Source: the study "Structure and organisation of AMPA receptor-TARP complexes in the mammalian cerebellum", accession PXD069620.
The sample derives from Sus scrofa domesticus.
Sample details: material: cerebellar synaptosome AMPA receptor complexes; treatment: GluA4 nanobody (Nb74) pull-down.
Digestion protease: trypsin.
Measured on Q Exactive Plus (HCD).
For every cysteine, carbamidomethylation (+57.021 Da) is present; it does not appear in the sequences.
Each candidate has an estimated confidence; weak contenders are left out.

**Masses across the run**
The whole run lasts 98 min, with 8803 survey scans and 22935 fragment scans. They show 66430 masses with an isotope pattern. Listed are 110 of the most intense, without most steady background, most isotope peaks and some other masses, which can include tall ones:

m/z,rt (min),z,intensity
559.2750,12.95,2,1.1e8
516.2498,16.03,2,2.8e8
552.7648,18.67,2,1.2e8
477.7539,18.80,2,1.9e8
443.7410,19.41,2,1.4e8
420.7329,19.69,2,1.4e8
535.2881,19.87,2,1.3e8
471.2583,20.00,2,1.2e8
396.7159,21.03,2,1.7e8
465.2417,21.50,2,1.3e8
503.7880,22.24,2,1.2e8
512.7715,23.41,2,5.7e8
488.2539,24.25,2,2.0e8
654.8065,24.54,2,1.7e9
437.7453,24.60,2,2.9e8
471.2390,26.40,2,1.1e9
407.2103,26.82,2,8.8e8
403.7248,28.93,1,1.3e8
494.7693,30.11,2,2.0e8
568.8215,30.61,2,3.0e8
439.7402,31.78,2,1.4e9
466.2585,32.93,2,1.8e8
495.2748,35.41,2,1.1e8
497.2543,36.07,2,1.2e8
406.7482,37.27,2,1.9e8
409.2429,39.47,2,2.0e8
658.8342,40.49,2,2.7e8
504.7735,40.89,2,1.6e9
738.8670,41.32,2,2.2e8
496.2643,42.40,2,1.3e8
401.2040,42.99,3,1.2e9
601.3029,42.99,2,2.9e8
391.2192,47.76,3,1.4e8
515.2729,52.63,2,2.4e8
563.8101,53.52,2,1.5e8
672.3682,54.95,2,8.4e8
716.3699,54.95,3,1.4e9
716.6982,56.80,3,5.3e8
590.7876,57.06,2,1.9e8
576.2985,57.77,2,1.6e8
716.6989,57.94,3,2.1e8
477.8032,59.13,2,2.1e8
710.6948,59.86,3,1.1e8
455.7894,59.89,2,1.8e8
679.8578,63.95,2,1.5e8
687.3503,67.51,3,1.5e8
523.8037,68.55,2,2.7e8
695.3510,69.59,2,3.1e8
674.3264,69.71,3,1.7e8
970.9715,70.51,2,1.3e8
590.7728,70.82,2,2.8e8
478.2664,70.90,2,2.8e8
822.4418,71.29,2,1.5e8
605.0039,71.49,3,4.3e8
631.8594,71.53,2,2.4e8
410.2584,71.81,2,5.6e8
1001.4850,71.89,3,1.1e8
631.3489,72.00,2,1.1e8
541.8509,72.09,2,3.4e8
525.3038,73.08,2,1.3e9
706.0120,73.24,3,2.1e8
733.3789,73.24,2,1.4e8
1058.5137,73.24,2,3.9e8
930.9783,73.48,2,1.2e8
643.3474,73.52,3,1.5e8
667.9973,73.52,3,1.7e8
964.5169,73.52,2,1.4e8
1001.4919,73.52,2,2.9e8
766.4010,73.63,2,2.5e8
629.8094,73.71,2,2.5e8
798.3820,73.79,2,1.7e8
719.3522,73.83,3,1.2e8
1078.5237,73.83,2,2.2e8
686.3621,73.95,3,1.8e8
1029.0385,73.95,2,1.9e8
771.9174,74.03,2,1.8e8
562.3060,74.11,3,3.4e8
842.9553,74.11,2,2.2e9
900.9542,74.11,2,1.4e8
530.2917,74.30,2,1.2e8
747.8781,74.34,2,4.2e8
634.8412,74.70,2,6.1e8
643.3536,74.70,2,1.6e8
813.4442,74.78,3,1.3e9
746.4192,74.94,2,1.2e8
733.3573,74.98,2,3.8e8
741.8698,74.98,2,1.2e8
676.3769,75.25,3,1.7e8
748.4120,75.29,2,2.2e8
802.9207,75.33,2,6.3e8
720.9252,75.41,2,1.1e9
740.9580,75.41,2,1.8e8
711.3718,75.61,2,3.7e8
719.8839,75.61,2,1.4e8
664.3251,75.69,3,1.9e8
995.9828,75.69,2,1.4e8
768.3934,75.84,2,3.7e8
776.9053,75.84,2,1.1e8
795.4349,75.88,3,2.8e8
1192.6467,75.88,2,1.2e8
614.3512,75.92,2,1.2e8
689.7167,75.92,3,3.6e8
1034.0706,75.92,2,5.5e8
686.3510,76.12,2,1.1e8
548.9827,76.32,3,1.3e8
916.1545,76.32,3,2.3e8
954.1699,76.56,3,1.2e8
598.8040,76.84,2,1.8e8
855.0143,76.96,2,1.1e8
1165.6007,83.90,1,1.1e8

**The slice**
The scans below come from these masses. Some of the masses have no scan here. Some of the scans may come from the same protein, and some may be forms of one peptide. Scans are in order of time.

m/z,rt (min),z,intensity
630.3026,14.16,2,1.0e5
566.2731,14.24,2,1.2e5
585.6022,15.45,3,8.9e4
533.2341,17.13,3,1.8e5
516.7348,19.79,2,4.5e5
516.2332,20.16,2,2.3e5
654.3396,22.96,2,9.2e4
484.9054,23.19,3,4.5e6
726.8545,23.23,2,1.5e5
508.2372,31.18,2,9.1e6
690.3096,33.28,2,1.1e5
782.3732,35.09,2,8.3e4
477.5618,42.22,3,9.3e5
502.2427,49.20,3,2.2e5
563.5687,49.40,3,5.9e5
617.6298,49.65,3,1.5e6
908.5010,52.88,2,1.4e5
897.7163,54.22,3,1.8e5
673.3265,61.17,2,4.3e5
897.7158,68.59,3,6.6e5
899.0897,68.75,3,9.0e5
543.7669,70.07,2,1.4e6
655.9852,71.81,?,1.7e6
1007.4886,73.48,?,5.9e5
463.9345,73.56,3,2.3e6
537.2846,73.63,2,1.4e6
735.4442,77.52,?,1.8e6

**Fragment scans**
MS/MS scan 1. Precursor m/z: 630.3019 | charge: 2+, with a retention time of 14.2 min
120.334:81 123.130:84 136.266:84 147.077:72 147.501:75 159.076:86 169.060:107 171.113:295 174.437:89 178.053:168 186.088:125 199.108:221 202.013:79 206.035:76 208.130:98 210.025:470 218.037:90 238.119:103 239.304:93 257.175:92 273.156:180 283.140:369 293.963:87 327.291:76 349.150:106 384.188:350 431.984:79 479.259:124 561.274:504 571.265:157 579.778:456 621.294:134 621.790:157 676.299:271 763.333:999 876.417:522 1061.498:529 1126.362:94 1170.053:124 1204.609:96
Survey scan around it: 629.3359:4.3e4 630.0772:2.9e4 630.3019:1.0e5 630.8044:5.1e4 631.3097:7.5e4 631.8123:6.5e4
Fragment annotation: 147.077 (y1), 561.274 (y5), 676.299 (y6), 763.333 (y7), 876.417 (y8), 1061.498 (y10), 579.778 (y11²⁺), 199.108 (b2), 384.188 (b4), 571.265 (y11-NH3²⁺), 238.119 (b3-H2O), 479.259 (b5-H2O), 171.113 (a2), 621.294 (parent-H2O²⁺), 621.790 (parent-NH3²⁺), 186.088 (internal GQ), 283.140 (internal PGQ)
Peptide: TPGQLSDGNSRQ
Conf.: secure, 99%
Other possibilities: none in contention
Source protein: VPS26 retromer complex component B (VPS26B, A0A8D0UBS8)

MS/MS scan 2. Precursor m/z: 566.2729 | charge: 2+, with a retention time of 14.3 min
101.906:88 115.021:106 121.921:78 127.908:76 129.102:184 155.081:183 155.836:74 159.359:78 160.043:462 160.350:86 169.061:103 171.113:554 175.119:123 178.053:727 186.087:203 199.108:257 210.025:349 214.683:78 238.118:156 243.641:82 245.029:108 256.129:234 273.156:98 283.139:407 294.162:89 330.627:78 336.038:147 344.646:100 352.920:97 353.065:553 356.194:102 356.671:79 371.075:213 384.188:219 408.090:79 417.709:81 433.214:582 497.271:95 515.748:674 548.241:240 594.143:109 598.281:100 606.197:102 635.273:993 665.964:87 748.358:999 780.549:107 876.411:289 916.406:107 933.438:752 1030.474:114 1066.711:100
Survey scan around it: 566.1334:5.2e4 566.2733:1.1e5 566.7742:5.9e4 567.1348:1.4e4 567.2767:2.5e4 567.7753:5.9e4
Relative to scan 1, the neutral mass is about 128.06 Da lighter. The peaks in common include that scan's b2 and b4. Shifted by that mass: that scan's y5 to 433.214 (y4 here), y6 to 548.241 (y5 here), y7 to 635.273 (y6 here), y8 to 748.358 (y7 here), y10 to 933.438 (y9 here).
Fragment annotation: 175.119 (y1), 433.214 (y4), 548.241 (y5), 635.273 (y6), 748.358 (y7), 876.411 (y8), 933.438 (y9), 515.748 (y10²⁺), 199.108 (b2), 256.129 (b3), 384.188 (b4), 497.271 (b5), 916.406 (y9-NH3), 238.118 (b3-H2O), 171.113 (a2), 356.194 (a4), 155.081 (internal PG), 186.087 (internal GQ), 283.139 (internal PGQ), 598.281 (internal PGQLSD)
Peptide: TPGQLSDGNSR
Conf.: secure, 99%
Other possibilities: none in contention
Source protein: VPS26 retromer complex component B (VPS26B, A0A8D0UBS8)

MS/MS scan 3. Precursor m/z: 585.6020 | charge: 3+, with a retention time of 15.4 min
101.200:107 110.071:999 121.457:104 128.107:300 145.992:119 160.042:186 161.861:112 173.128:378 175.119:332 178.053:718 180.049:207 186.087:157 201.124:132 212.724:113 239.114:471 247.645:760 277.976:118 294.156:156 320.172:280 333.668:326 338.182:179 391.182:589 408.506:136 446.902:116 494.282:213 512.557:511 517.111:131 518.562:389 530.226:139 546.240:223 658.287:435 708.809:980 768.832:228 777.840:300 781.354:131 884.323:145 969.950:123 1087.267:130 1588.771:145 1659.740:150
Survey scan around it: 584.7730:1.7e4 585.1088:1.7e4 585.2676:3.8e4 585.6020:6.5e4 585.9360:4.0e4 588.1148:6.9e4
Fragment annotation: 175.119 (y1), 494.282 (y3), 247.645 (y3²⁺), 333.668 (y5²⁺), 781.354 (y6), 391.182 (y6²⁺), 530.226 (y8²⁺), 658.287 (y11²⁺), 708.809 (y12²⁺), 518.562 (y13³⁺), 201.124 (b2), 338.182 (b3), 768.832 (y13-NH3²⁺), 320.172 (b3-H2O), 173.128 (a2), 186.087 (internal GQ), 239.114 (internal TH), 110.071 (imm H)
Peptide: VTHTGQAYDDGDYRR as its M+1 isotope
Conf.: secure, 99%
Other possibilities: none in contention
Source protein: NADH dehydrogenase [ubiquinone] iron-sulfur protein 6, mitochondrial (NDUFS6, A0A4X1THU2)

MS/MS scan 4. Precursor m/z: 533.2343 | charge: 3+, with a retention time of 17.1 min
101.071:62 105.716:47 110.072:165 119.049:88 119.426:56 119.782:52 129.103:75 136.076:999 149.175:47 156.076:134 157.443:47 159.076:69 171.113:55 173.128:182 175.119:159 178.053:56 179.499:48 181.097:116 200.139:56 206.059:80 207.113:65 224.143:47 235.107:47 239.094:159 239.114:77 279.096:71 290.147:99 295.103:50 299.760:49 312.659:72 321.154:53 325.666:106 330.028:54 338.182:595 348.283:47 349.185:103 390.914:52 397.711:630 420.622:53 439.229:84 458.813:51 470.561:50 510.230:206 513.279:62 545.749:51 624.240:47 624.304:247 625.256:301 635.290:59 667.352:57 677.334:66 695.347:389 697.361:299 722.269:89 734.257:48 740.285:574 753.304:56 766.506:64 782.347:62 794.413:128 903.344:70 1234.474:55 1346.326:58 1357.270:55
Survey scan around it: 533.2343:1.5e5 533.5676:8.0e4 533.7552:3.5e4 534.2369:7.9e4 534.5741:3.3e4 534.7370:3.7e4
Fragment annotation: 175.119 (y1), 510.230 (y4), 625.256 (y5), 740.285 (y6), 903.344 (y7), 338.182 (b3), 439.229 (b4), 624.304 (b6), 312.659 (b6²⁺), 695.347 (b7), 321.154 (y2-NH3), 722.269 (y6-H2O), 677.334 (b7-H2O), 173.128 (a2), 667.352 (a7), 159.076 (internal TG), 207.113 (internal AY-CO), 235.107 (internal AY), 239.114 (internal TH), 279.096 (internal YD), 101.071 (imm Q), 110.072 (imm H), 136.076 (imm Y)
Peptide: VTHTGQAYDDGDYR
Conf.: secure, 99%
Other possibilities: none in contention
Source protein: NADH dehydrogenase [ubiquinone] iron-sulfur protein 6, mitochondrial (NDUFS6, A0A4X1THU2)

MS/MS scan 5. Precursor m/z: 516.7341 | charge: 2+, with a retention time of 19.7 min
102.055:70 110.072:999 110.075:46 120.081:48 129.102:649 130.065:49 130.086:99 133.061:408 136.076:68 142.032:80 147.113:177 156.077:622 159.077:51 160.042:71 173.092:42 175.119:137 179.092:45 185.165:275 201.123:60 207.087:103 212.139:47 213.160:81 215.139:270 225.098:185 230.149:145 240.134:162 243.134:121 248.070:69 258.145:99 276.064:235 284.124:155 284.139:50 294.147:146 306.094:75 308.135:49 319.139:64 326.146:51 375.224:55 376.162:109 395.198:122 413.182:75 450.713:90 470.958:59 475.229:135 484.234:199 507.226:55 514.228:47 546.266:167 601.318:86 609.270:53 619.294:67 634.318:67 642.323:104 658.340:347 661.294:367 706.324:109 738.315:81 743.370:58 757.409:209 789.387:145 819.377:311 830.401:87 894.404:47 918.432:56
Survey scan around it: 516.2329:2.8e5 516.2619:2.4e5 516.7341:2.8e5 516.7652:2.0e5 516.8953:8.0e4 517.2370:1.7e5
Fragment annotation: 147.113 (y1), 294.147 (y2), 706.324 (y5), 894.404 (y7), 225.098 (b2), 326.146 (b3), 609.270 (b5), 738.315 (b6), 129.102 (y1-H2O), 130.086 (y1-NH3), 230.149 (y2-CH4SO), 642.323 (y5-CH4SO), 743.370 (y6-CH4SO), 830.401 (y7-CH4SO), 207.087 (b2-H2O), 308.135 (b3-H2O), 484.234 (parent-CH4SO²⁺), 507.226 (parent-H2O²⁺), 413.182 (internal PWE), 514.228 (internal TPWE), 102.055 (imm E), 110.072 (imm H)
Peptide: HSTPWEM(+15.99)K as its M+1 isotope
Conf.: probable, 85%
Other possibilities: none in contention
Source protein: ATP synthase F(0) complex subunit 8 (MT-ATP8, Q35914)

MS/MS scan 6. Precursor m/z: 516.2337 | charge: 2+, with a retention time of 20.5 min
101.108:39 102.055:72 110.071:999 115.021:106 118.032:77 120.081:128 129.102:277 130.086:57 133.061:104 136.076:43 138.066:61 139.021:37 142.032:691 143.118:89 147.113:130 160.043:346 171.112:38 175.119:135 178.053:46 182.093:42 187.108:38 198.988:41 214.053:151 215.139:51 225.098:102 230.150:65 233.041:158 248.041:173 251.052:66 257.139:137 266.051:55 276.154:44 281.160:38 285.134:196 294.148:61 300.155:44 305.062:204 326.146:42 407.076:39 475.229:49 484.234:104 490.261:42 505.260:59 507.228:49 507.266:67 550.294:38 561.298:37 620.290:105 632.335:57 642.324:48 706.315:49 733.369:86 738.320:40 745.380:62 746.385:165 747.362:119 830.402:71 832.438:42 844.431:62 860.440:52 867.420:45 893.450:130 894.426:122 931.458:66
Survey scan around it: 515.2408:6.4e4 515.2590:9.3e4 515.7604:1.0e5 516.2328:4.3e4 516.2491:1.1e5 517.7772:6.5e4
Fragment annotation: 147.113 (y1), 294.148 (y2), 225.098 (b2), 326.146 (b3), 738.320 (b6), 129.102 (y1-H2O), 130.086 (y1-NH3), 230.150 (y2-CH4SO), 642.324 (y5-CH4SO), 830.402 (y7-CH4SO), 484.234 (parent-CH4SO²⁺), 507.228 (parent-H2O²⁺), 101.108 (imm K), 102.055 (imm E), 110.071 (imm H)
Peptide: HSTPWEM(+15.99)K
Conf.: probable, 95%
Other possibilities: none in contention
Source protein: ATP synthase F(0) complex subunit 8 (MT-ATP8, Q35914)

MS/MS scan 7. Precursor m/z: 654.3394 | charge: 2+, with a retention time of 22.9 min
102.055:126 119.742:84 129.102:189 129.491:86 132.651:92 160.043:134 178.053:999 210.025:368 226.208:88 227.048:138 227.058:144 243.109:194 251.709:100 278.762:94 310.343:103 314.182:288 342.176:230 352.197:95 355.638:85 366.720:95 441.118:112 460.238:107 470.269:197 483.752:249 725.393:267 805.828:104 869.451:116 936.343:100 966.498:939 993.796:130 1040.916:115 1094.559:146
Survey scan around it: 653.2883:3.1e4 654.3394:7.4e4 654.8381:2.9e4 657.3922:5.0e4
Fragment annotation: 470.269 (y4), 725.393 (y7), 869.451 (y9), 966.498 (y10), 483.752 (y10²⁺), 1094.559 (y12), 342.176 (b5), 314.182 (a5)
Peptide: GGVGAPGSPGTPPTR
Conf.: probable, 90%
Other possibilities: none in contention
Source protein: PPM-type phosphatase domain-containing protein (PPM1H, A0A8D0PQ24)

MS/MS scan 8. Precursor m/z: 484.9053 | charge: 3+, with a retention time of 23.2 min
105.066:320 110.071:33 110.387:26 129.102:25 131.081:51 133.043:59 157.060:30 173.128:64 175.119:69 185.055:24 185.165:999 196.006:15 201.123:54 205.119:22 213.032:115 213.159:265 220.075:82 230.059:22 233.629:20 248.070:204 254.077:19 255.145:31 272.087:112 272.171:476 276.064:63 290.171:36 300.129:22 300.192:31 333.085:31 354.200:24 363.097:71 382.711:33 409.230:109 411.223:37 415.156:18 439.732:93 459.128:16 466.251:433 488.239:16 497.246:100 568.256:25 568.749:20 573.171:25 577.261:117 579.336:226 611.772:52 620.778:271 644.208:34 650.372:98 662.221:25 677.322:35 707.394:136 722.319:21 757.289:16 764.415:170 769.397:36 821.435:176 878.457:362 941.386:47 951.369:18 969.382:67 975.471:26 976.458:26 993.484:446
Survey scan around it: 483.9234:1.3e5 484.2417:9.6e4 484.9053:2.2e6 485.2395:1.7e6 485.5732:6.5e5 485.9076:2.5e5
Fragment annotation: 175.119 (y1), 272.171 (y2), 409.230 (y3), 205.119 (y3²⁺), 466.251 (y4), 233.629 (y4²⁺), 579.336 (y5), 290.171 (y5²⁺), 650.372 (y6), 707.394 (y7), 354.200 (y7²⁺), 764.415 (y8), 382.711 (y8²⁺), 821.435 (y9), 411.223 (y9²⁺), 878.457 (y10), 439.732 (y10²⁺), 993.484 (y11), 497.246 (y11²⁺), 577.261 (y12²⁺), 620.778 (y13²⁺), 677.322 (y14²⁺), 213.159 (b2), 300.192 (b3), 255.145 (y2-NH3), 975.471 (y11-H2O), 976.458 (y11-NH3), 488.239 (y11-H2O²⁺), 568.256 (y12-H2O²⁺), 568.749 (y12-NH3²⁺), 611.772 (y13-H2O²⁺), 185.165 (a2), 173.128 (internal IS-CO), 201.123 (internal IS), 220.075 (internal SC-CO), 230.059 (internal SC-H2O), 248.070 (internal SC), 276.064 (internal CD), 333.085 (internal CDG), 363.097 (internal SCD), 110.071 (imm H), 133.043 (imm C(cam))
Peptide: VISCDGGGGALGHPR
Conf.: secure, 99%
Other possibilities: none in contention
Source protein: NADH dehydrogenase [ubiquinone] iron-sulfur protein 6, mitochondrial (NDUFS6, A0A4X1THU2)

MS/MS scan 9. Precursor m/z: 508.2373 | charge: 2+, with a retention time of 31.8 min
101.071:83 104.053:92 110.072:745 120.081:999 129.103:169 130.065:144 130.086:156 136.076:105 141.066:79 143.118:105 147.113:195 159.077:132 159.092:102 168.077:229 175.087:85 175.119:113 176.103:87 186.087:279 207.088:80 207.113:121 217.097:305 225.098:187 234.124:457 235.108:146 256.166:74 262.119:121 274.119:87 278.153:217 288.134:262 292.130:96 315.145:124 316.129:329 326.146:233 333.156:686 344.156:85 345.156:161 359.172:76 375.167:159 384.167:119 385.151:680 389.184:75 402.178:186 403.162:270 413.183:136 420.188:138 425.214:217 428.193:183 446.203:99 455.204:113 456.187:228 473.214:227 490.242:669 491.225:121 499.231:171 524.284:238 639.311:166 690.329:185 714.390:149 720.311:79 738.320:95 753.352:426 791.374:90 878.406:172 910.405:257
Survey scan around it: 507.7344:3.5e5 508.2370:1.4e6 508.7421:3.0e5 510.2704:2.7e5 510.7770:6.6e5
Against scan 6, the neutral mass is about 15.99 Da lighter. The peaks in common include scan 6's b2, b3, b6 and y1. Shifted by that mass: that scan's y2 to 278.153.
Fragment annotation: 147.113 (y1), 278.153 (y2), 690.329 (y5), 791.374 (y6), 878.406 (y7), 225.098 (b2), 326.146 (b3), 738.320 (b6), 129.103 (y1-H2O), 130.086 (y1-NH3), 389.184 (y3-H2O), 288.134 (y4-H2O²⁺), 207.088 (b2-H2O), 720.311 (b6-H2O), 499.231 (parent-H2O²⁺), 413.183 (internal PWE), 104.053 (imm M), 110.072 (imm H), 159.092 (imm W)
Peptide: HSTPWEMK
Conf.: secure, 99%
Other possibilities: none in contention
Source protein: ATP synthase F(0) complex subunit 8 (MT-ATP8, Q35914)

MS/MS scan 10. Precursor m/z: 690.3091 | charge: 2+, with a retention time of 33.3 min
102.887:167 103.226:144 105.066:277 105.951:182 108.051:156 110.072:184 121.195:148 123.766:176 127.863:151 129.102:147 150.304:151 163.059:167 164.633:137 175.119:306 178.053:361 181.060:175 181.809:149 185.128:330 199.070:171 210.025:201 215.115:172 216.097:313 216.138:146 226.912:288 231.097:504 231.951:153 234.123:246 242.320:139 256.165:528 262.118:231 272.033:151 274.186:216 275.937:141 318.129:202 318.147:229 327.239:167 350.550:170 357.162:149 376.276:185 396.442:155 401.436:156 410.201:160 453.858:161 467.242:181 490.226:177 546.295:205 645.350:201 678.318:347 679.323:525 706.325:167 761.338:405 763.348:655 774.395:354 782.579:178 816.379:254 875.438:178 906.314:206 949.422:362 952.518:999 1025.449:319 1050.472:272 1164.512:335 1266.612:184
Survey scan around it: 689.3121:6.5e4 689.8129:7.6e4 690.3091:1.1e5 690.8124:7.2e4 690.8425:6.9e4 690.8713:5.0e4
Fragment annotation: 175.119 (y1), 546.295 (y5), 706.325 (y6), 763.348 (y7), 949.422 (y8), 1050.472 (y9), 1164.512 (y10), 216.097 (b2), 199.070 (b2-NH3)
Peptide: SQNTWGCGNSLR
Conf.: secure, 99%
Other possibilities: none in contention
Source protein: Prelamin-A/C (LMNA, Q3ZD69)

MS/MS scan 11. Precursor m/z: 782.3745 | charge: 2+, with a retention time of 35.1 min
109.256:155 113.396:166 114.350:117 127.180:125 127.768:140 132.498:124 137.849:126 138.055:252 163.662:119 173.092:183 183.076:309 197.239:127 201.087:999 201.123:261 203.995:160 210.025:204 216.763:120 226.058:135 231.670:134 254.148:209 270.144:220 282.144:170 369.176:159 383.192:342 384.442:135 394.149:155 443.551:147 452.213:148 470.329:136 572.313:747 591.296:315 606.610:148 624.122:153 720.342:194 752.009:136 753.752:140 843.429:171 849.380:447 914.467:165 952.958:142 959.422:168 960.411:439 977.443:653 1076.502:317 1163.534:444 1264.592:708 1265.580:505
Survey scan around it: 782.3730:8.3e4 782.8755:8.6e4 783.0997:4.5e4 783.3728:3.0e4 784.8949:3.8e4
Fragment annotation: 591.296 (y5), 720.342 (y6), 849.380 (y7), 977.443 (y8), 1076.502 (y9), 1163.534 (y10), 1264.592 (y11), 201.087 (b2), 959.422 (y8-H2O), 960.411 (y8-NH3), 183.076 (b2-H2O), 282.144 (b3-H2O), 383.192 (b4-H2O), 173.092 (a2), 201.123 (internal VT)
Peptide: EAVTSVQEESDLEK
Conf.: secure, 99%
Other possibilities: none in contention
Source protein: Cytoplasmic dynein 1 intermediate chain 2 (DYNC1I2, A0A8D1YZQ7)

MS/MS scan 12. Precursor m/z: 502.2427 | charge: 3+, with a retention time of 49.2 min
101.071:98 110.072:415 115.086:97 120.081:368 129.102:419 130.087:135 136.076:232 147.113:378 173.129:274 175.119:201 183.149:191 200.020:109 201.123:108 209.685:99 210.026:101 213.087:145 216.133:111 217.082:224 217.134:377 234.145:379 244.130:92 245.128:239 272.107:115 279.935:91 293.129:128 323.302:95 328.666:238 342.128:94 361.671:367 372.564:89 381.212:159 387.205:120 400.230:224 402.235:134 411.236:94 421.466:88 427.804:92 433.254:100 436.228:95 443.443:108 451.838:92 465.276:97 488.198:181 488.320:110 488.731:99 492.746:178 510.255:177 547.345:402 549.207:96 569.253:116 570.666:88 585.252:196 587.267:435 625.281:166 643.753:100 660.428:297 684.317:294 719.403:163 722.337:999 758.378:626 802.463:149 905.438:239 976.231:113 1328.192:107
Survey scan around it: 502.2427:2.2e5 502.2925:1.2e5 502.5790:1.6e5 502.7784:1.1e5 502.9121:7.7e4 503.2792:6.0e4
Fragment annotation: 147.113 (y1), 234.145 (y2), 381.212 (y3), 510.255 (y4), 625.281 (y5), 722.337 (y6), 361.671 (y6²⁺), 488.198 (b4), 587.267 (b5), 684.317 (b6), 129.102 (y1-H2O), 130.087 (y1-NH3), 216.133 (y2-H2O), 569.253 (b5-H2O), 217.082 (a2), 342.128 (internal PDE), 120.081 (imm F)
Peptide: DEDKVPVPDEFSK
Conf.: secure, 99%
Other possibilities: none in contention
Source protein: Reticulon (RTN4, A0A8D1UIZ3)

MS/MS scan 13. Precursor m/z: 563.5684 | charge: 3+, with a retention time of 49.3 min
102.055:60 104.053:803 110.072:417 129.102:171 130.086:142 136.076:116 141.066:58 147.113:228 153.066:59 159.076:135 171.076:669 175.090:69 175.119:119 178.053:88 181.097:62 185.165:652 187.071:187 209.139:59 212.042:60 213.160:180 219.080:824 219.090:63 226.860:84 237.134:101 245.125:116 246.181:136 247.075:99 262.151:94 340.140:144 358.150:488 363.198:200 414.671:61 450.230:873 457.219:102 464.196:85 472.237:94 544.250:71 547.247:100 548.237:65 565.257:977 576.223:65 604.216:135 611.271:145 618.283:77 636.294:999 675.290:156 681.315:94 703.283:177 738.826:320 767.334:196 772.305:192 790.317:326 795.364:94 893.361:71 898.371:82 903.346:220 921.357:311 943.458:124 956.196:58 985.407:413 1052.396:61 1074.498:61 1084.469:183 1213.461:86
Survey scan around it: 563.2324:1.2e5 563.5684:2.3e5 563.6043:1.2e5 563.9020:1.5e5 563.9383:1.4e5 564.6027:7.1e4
Fragment annotation: 175.119 (y1), 262.151 (y2), 363.198 (y3), 450.230 (y4), 565.257 (y5), 636.294 (y6), 767.334 (y7), 898.371 (y8), 985.407 (y9), 1084.469 (y10), 611.271 (y11²⁺), 247.075 (b2), 604.216 (b5), 703.283 (b6), 790.317 (b7), 921.357 (b8), 1052.396 (b9), 245.125 (y2-NH3), 547.247 (y5-H2O), 618.283 (y6-H2O), 772.305 (b7-H2O), 903.346 (b8-H2O), 219.080 (a2), 576.223 (a5), 675.290 (a6), 893.361 (a8), 159.076 (internal AD-CO), 187.071 (internal AD), 209.139 (internal HV-CO), 237.134 (internal HV), 358.150 (internal GYH), 457.219 (internal GYHV), 104.053 (imm M), 110.072 (imm H), 136.076 (imm Y)
Peptide: DMGYHVSMMADSTSR as its M+1 isotope
Conf.: favoured, 65%
Other possibilities: DMGYHVSMMAN(+0.98)STSR as its M+1 isotope (outside chance, 25%)

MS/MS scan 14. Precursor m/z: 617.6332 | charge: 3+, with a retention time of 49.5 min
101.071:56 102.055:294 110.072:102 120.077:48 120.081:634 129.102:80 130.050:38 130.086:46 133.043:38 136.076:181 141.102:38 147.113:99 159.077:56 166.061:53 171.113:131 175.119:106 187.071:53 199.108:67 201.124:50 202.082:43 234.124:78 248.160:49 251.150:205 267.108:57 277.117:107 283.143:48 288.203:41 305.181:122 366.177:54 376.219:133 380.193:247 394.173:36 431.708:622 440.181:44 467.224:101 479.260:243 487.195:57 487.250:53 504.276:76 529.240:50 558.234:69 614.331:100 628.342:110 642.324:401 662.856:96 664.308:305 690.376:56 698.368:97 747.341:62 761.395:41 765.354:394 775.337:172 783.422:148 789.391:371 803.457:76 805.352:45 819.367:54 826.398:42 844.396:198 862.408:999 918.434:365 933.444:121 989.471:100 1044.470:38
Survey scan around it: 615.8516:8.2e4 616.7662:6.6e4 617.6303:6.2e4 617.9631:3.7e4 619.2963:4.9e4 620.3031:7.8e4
Fragment annotation: 147.113 (y1), 248.160 (y2), 305.181 (y3), 376.219 (y4), 504.276 (y5), 664.308 (y6), 765.354 (y7), 862.408 (y8), 431.708 (y8²⁺), 933.444 (y9), 467.224 (y9²⁺), 251.150 (b2), 380.193 (b3), 479.260 (b4), 642.324 (b5), 789.391 (b6), 918.434 (b7), 989.471 (b8), 129.102 (y1-H2O), 130.086 (y1-NH3), 487.250 (y5-NH3), 747.341 (y7-H2O), 844.396 (y8-H2O), 1044.470 (y10-H2O), 614.331 (a5), 761.395 (a6), 159.077 (internal GT), 171.113 (internal PT-CO), 199.108 (internal PT), 267.108 (internal HE), 277.117 (internal FE), 366.177 (internal HEV), 440.181 (internal YFE), 487.195 (internal PTCQ), 529.240 (internal HEVY), 558.234 (internal PTCQA), 101.071 (imm Q), 102.055 (imm E), 110.072 (imm H), 120.081 (imm F), 133.043 (imm C(cam)), 136.076 (imm Y)
Peptide: LHEVYFEAPTCQAGTK
Conf.: probable, 90%
Other possibilities: none in contention
Source protein: Synaptophysin (A0A8D0V1X0)

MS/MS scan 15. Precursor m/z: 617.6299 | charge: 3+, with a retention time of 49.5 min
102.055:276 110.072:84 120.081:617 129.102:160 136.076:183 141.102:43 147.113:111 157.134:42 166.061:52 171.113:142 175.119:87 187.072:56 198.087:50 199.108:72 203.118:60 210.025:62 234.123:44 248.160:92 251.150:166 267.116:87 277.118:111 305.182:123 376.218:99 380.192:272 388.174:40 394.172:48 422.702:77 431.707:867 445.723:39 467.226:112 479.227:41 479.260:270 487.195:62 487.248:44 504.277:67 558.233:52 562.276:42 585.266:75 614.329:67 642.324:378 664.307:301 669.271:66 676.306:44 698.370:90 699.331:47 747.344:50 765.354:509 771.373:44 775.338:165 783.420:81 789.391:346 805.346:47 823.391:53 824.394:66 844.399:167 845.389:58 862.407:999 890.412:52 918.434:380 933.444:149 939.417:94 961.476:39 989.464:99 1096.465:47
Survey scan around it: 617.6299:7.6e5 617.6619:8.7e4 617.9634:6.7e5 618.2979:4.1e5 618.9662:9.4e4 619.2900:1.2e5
The same precursor as scan 14 and at about the same time. Recurring here: that scan's y4, y5, y6, y7, y8, y8²⁺, y9 and y9²⁺.
Fragment annotation: 147.113 (y1), 248.160 (y2), 305.182 (y3), 376.218 (y4), 504.277 (y5), 664.307 (y6), 765.354 (y7), 862.407 (y8), 431.707 (y8²⁺), 933.444 (y9), 467.226 (y9²⁺), 251.150 (b2), 380.192 (b3), 479.260 (b4), 642.324 (b5), 789.391 (b6), 918.434 (b7), 989.464 (b8), 129.102 (y1-H2O), 487.248 (y5-NH3), 747.344 (y7-H2O), 844.399 (y8-H2O), 422.702 (y8-H2O²⁺), 614.329 (a5), 961.476 (a8), 171.113 (internal PT-CO), 199.108 (internal PT), 277.118 (internal FE), 487.195 (internal PTCQ), 558.233 (internal PTCQA), 102.055 (imm E), 110.072 (imm H), 120.081 (imm F), 136.076 (imm Y)
Peptide: LHEVYFEAPTCQAGTK
Conf.: secure, 99%
Other possibilities: none in contention
Source protein: Synaptophysin (A0A8D0V1X0)

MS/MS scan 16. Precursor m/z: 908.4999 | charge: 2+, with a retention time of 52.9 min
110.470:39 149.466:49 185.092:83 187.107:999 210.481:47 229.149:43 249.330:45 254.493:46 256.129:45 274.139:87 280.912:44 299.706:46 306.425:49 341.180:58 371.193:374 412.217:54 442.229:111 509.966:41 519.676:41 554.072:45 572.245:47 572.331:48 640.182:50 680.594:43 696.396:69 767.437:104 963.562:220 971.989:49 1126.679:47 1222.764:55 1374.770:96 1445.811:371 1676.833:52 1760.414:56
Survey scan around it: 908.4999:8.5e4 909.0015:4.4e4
Fragment annotation: 187.107 (y2), 274.139 (y3), 371.193 (y4), 442.229 (y5), 767.437 (b9), 963.562 (b11), 1374.770 (b16), 1445.811 (b17), 256.129 (y3-H2O), 572.331 (b13-H2O²⁺), 185.092 (internal PS), 341.180 (internal PTAA), 412.217 (internal PTAAA)
Peptide: KPAAGLSAAPVPTAAAAPSPA
Conf.: probable, 90%
Other possibilities: none in contention
Source protein: Reticulon (RTN4, A0A8D1UIZ3)

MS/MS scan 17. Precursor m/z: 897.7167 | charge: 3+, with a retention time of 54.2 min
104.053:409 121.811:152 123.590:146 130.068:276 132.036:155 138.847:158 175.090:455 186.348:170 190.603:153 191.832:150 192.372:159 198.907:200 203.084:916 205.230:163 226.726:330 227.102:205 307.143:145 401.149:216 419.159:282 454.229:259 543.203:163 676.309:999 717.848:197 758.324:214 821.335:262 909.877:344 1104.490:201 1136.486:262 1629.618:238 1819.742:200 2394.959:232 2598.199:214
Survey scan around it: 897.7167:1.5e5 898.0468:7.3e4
Fragment annotation: 307.143 (y2), 676.309 (y6), 909.877 (y15²⁺), 1136.486 (y19²⁺), 203.084 (b2), 419.159 (b4), 1104.490 (y19-CH4SO²⁺), 401.149 (b4-H2O), 175.090 (a2), 227.102 (internal PE), 454.229 (internal PENI), 104.053 (imm M)
Peptide: MATDPENIINEM(+15.99)DVCHQPGNTCK as its M+1 isotope
Conf.: uncertain, 60%
Other possibilities: none in contention
Source protein: Synaptophysin (A0A8D0V1X0), if the peptide is right

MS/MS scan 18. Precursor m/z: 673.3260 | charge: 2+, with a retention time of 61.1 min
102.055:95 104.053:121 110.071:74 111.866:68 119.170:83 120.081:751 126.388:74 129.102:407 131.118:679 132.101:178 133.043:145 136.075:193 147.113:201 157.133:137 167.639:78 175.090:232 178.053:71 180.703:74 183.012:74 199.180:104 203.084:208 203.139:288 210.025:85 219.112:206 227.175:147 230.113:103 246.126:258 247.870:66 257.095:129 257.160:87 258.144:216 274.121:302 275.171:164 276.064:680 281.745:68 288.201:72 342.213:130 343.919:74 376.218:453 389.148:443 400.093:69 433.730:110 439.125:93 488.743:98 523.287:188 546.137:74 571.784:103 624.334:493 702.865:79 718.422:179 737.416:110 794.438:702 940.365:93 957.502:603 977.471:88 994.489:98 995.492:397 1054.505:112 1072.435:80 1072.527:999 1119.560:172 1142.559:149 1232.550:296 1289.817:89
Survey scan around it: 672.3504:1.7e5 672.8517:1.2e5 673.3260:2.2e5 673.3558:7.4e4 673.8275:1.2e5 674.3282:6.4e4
Fragment annotation: 147.113 (y1), 275.171 (y2), 376.218 (y3), 523.287 (y4), 624.334 (y5), 737.416 (y6), 794.438 (y7), 957.502 (y8), 1072.527 (y9), 1232.550 (y10), 274.121 (b2), 389.148 (b3), 129.102 (y1-H2O), 257.160 (y2-H2O), 258.144 (y2-NH3), 246.126 (a2), 230.113 (internal TQ), 276.064 (internal CD), 439.125 (internal CDY), 120.081 (imm F), 133.043 (imm C(cam)), 136.075 (imm Y)
Peptide: ICDYGLTFTQK
Conf.: secure, 99%
Other possibilities: none in contention
Source protein: a variant or close relative of Non-selective voltage-gated ion channel VDAC3 (VDAC3, Q29380)

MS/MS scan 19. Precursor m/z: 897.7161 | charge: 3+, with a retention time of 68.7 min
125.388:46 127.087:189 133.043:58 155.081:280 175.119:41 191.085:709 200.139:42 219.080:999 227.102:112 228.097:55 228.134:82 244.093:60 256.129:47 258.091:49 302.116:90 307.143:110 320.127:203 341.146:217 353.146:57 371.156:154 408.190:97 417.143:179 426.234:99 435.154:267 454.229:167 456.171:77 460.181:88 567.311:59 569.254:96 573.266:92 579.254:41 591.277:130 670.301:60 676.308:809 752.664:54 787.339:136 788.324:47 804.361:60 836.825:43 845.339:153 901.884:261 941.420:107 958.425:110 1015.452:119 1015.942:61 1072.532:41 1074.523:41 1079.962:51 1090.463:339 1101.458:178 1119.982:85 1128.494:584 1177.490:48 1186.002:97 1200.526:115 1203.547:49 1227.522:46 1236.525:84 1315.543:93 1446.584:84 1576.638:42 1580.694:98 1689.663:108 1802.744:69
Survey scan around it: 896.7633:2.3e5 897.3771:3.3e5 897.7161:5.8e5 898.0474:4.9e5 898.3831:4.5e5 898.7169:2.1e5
Fragment annotation: 307.143 (y2), 408.190 (y3), 579.254 (y5), 676.308 (y6), 804.361 (y7), 941.420 (y8), 1101.458 (y9), 1200.526 (y10), 1315.543 (y11), 1446.584 (y12), 788.324 (y13²⁺), 1689.663 (y14), 845.339 (y14²⁺), 1802.744 (y15), 901.884 (y15²⁺), 958.425 (y16²⁺), 1015.452 (y17²⁺), 1079.962 (y18²⁺), 1128.494 (y19²⁺), 1186.002 (y20²⁺), 1236.525 (y21²⁺), 219.080 (b2), 320.127 (b3), 435.154 (b4), 787.339 (y7-NH3), 836.825 (y14-NH3²⁺), 1119.982 (y19-NH3²⁺), 1177.490 (y20-NH3²⁺), 155.081 (b2-CH4SO), 256.129 (b3-CH4SO), 302.116 (b3-H2O), 371.156 (b4-CH4SO), 417.143 (b4-H2O), 1227.522 (b11-NH3), 191.085 (a2), 200.139 (internal NI-CO), 227.102 (internal PE), 228.134 (internal NI), 244.093 (internal EN), 341.146 (internal PEN), 454.229 (internal PENI), 456.171 (internal DPEN), 567.311 (internal PENII), 133.043 (imm C(cam))
Peptide: M(+15.99)ATDPENIINEMDVCHQPGNTCK as its M+1 isotope
Conf.: secure, 99%
Other possibilities: none in contention
Source protein: Synaptophysin (A0A8D0V1X0)

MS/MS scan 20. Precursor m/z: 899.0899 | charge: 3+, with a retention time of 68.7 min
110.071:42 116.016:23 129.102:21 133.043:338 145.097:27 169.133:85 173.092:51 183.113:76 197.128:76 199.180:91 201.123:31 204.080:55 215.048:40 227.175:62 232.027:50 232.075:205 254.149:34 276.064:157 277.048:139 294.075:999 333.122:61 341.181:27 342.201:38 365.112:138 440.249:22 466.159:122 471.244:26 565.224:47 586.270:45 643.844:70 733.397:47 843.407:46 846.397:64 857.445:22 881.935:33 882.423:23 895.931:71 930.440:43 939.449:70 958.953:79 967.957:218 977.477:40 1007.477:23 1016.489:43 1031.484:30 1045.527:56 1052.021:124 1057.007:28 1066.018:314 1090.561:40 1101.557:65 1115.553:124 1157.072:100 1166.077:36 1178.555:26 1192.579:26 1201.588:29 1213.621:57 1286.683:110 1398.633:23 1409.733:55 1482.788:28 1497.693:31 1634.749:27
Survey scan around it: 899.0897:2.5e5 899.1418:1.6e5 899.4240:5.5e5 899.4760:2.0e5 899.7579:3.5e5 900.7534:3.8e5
Fragment annotation: 294.075 (y2), 365.112 (y3), 466.159 (y4), 565.224 (y5), 227.175 (b2), 342.201 (b3), 471.244 (b4), 586.270 (b5), 843.407 (b7), 930.440 (b8), 1031.484 (b9), 1178.555 (b10), 1398.633 (b12), 846.397 (b15²⁺), 895.931 (b16²⁺), 939.449 (b17²⁺), 967.957 (b18²⁺), 1016.489 (b19²⁺), 1066.018 (b20²⁺), 1115.553 (b21²⁺), 1166.077 (b22²⁺), 1201.588 (b23²⁺), 276.064 (y2-H2O), 958.953 (b18-H2O²⁺), 1007.477 (b19-H2O²⁺), 1057.007 (b20-H2O²⁺), 1157.072 (b22-H2O²⁺), 1192.579 (b23-H2O²⁺), 199.180 (a2), 145.097 (internal TA-CO), 169.133 (internal PV-CO), 173.092 (internal TA), 183.113 (internal VT-H2O), 197.128 (internal PV), 201.123 (internal VT), 204.080 (internal AC-CO), 232.075 (internal AC), 254.149 (internal GPV), 333.122 (internal TAC), 341.181 (internal VSGP), 110.071 (imm H), 133.043 (imm C(cam))
Peptide: ILDEDKESTFGYVHGVSGPVVTACD
Conf.: secure, 99%
Other possibilities: none in contention
Source protein: V-type proton ATPase catalytic subunit A (ATP6V1A, Q29048)

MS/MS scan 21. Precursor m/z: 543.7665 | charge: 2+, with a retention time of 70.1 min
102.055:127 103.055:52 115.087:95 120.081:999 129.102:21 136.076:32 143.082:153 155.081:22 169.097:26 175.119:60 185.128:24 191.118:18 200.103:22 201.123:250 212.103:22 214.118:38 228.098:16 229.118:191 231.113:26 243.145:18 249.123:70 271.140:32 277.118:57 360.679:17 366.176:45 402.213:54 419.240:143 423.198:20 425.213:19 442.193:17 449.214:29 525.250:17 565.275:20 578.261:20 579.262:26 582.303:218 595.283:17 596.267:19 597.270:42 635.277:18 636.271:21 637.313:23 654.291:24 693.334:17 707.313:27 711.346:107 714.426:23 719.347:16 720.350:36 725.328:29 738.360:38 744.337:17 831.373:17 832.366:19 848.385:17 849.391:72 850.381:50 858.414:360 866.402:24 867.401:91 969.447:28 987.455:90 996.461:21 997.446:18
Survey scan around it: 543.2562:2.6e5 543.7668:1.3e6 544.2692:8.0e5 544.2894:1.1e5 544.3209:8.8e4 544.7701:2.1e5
Fragment annotation: 175.119 (y1), 419.240 (y3), 582.303 (y4), 711.346 (y5), 858.414 (y6), 987.455 (y7), 229.118 (b2), 402.213 (y3-NH3), 565.275 (y4-NH3), 693.334 (y5-H2O), 969.447 (y7-H2O), 201.123 (a2), 249.123 (internal EF-CO), 277.118 (internal EF), 102.055 (imm E), 120.081 (imm F), 136.076 (imm Y)
Peptide: VEFEYPFR
Conf.: secure, 99%
Other possibilities: none in contention
Source protein: Synaptophysin (A0A8D0V1X0)

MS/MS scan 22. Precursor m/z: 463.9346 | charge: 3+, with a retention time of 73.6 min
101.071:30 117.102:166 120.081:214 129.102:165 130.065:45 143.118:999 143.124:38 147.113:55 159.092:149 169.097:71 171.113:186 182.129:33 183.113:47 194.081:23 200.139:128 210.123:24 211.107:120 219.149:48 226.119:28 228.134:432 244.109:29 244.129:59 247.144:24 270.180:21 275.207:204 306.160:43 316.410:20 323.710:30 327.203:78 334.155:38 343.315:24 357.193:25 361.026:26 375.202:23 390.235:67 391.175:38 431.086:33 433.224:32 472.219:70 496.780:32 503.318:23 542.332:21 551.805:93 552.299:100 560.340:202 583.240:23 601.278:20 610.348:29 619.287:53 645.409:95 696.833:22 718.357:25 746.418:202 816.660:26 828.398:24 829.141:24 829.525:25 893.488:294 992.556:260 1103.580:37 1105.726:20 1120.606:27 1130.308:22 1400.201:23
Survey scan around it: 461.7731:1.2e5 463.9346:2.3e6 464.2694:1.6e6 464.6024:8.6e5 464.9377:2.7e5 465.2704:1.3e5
Fragment annotation: 147.113 (y1), 275.207 (y2), 390.235 (y3), 503.318 (y4), 560.340 (y5), 746.418 (y6), 893.488 (y7), 992.556 (y8), 496.780 (y8²⁺), 1120.606 (y9), 610.348 (y10²⁺), 171.113 (b2), 270.180 (b3), 129.102 (y1-H2O), 542.332 (y5-H2O), 1103.580 (y9-NH3), 551.805 (y9-H2O²⁺), 552.299 (y9-NH3²⁺), 143.118 (a2), 200.139 (internal VQ-CO), 219.149 (internal VF-CO), 228.134 (internal VQ), 244.109 (internal WG), 244.129 (internal DK), 247.144 (internal VF), 306.160 (internal FW-CO), 327.203 (internal VQV), 334.155 (internal FW), 357.193 (internal WGL), 375.202 (internal QVF), 391.175 (internal FWG), 433.224 (internal VFW), 472.219 (internal WGLD), 101.071 (imm Q), 120.081 (imm F), 159.092 (imm W)
Peptide: GIVQVFWGLDKK
Conf.: secure, 99%
Other possibilities: none in contention
Source protein: V-type proton ATPase catalytic subunit A (ATP6V1A, Q29048)

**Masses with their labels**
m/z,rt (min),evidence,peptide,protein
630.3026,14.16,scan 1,TPGQLSDGNSRQ,VPS26B
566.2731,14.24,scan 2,TPGQLSDGNSR,VPS26B
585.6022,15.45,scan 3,VTHTGQAYDDGDYRR as its M+1 isotope,NDUFS6
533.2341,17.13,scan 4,VTHTGQAYDDGDYR,NDUFS6
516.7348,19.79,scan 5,HSTPWEM(+15.99)K as its M+1 isotope,MT-ATP8
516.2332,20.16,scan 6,HSTPWEM(+15.99)K,MT-ATP8
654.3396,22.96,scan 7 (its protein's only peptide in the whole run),GGVGAPGSPGTPPTR,PPM1H (rests on one peptide)
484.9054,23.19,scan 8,VISCDGGGGALGHPR,NDUFS6
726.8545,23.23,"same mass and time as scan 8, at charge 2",VISCDGGGGALGHPR,NDUFS6
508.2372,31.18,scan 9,HSTPWEMK,MT-ATP8
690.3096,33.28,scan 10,SQNTWGCGNSLR,LMNA
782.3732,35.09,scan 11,EAVTSVQEESDLEK,DYNC1I2
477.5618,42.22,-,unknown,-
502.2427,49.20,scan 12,DEDKVPVPDEFSK,RTN4
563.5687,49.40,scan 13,DMGYHVSMMADSTSR as its M+1 isotope (uncertain),-
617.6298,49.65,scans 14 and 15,LHEVYFEAPTCQAGTK,Synaptophysin (A0A8D0V1X0)
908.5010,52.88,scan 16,KPAAGLSAAPVPTAAAAPSPA,RTN4
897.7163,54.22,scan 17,MATDPENIINEM(+15.99)DVCHQPGNTCK as its M+1 isotope (uncertain),"Synaptophysin (A0A8D0V1X0), if the peptide is right"
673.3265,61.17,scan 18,ICDYGLTFTQK,a variant or close relative of VDAC3
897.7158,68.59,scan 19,M(+15.99)ATDPENIINEMDVCHQPGNTCK as its M+1 isotope,Synaptophysin (A0A8D0V1X0)
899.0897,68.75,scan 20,ILDEDKESTFGYVHGVSGPVVTACD,ATP6V1A
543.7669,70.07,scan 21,VEFEYPFR,Synaptophysin (A0A8D0V1X0)
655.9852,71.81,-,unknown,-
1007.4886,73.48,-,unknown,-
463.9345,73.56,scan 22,GIVQVFWGLDKK,ATP6V1A
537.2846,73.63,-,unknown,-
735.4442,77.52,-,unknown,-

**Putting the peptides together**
- Scans 1 and 2: 2 peptides of VPS26 retromer complex component B (VPS26B, A0A8D0UBS8). These scans cover residues 355-366 of its 366 residues.
- Scans 3, 4 and 8: 3 peptides of NADH dehydrogenase [ubiquinone] iron-sulfur protein 6, mitochondrial (NDUFS6, A0A4X1THU2). These scans cover residues 38-52 and 83-97 of its 123 residues.
- Scans 12 and 16: 2 peptides of Reticulon (RTN4, A0A8D1UIZ3). These scans cover residues 60-80 and 935-947 of its 1199 residues.
- Scans 14, 15, 19 and 21: 3 peptides of Synaptophysin (A0A8D0V1X0). These scans cover residues 142-165 and 242-264 of its 386 residues. Scan 17 may belong here too.
- Scans 20 and 22: 2 peptides of V-type proton ATPase catalytic subunit A (ATP6V1A, Q29048). These scans cover residues 9-33 and 427-438 of its 617 residues.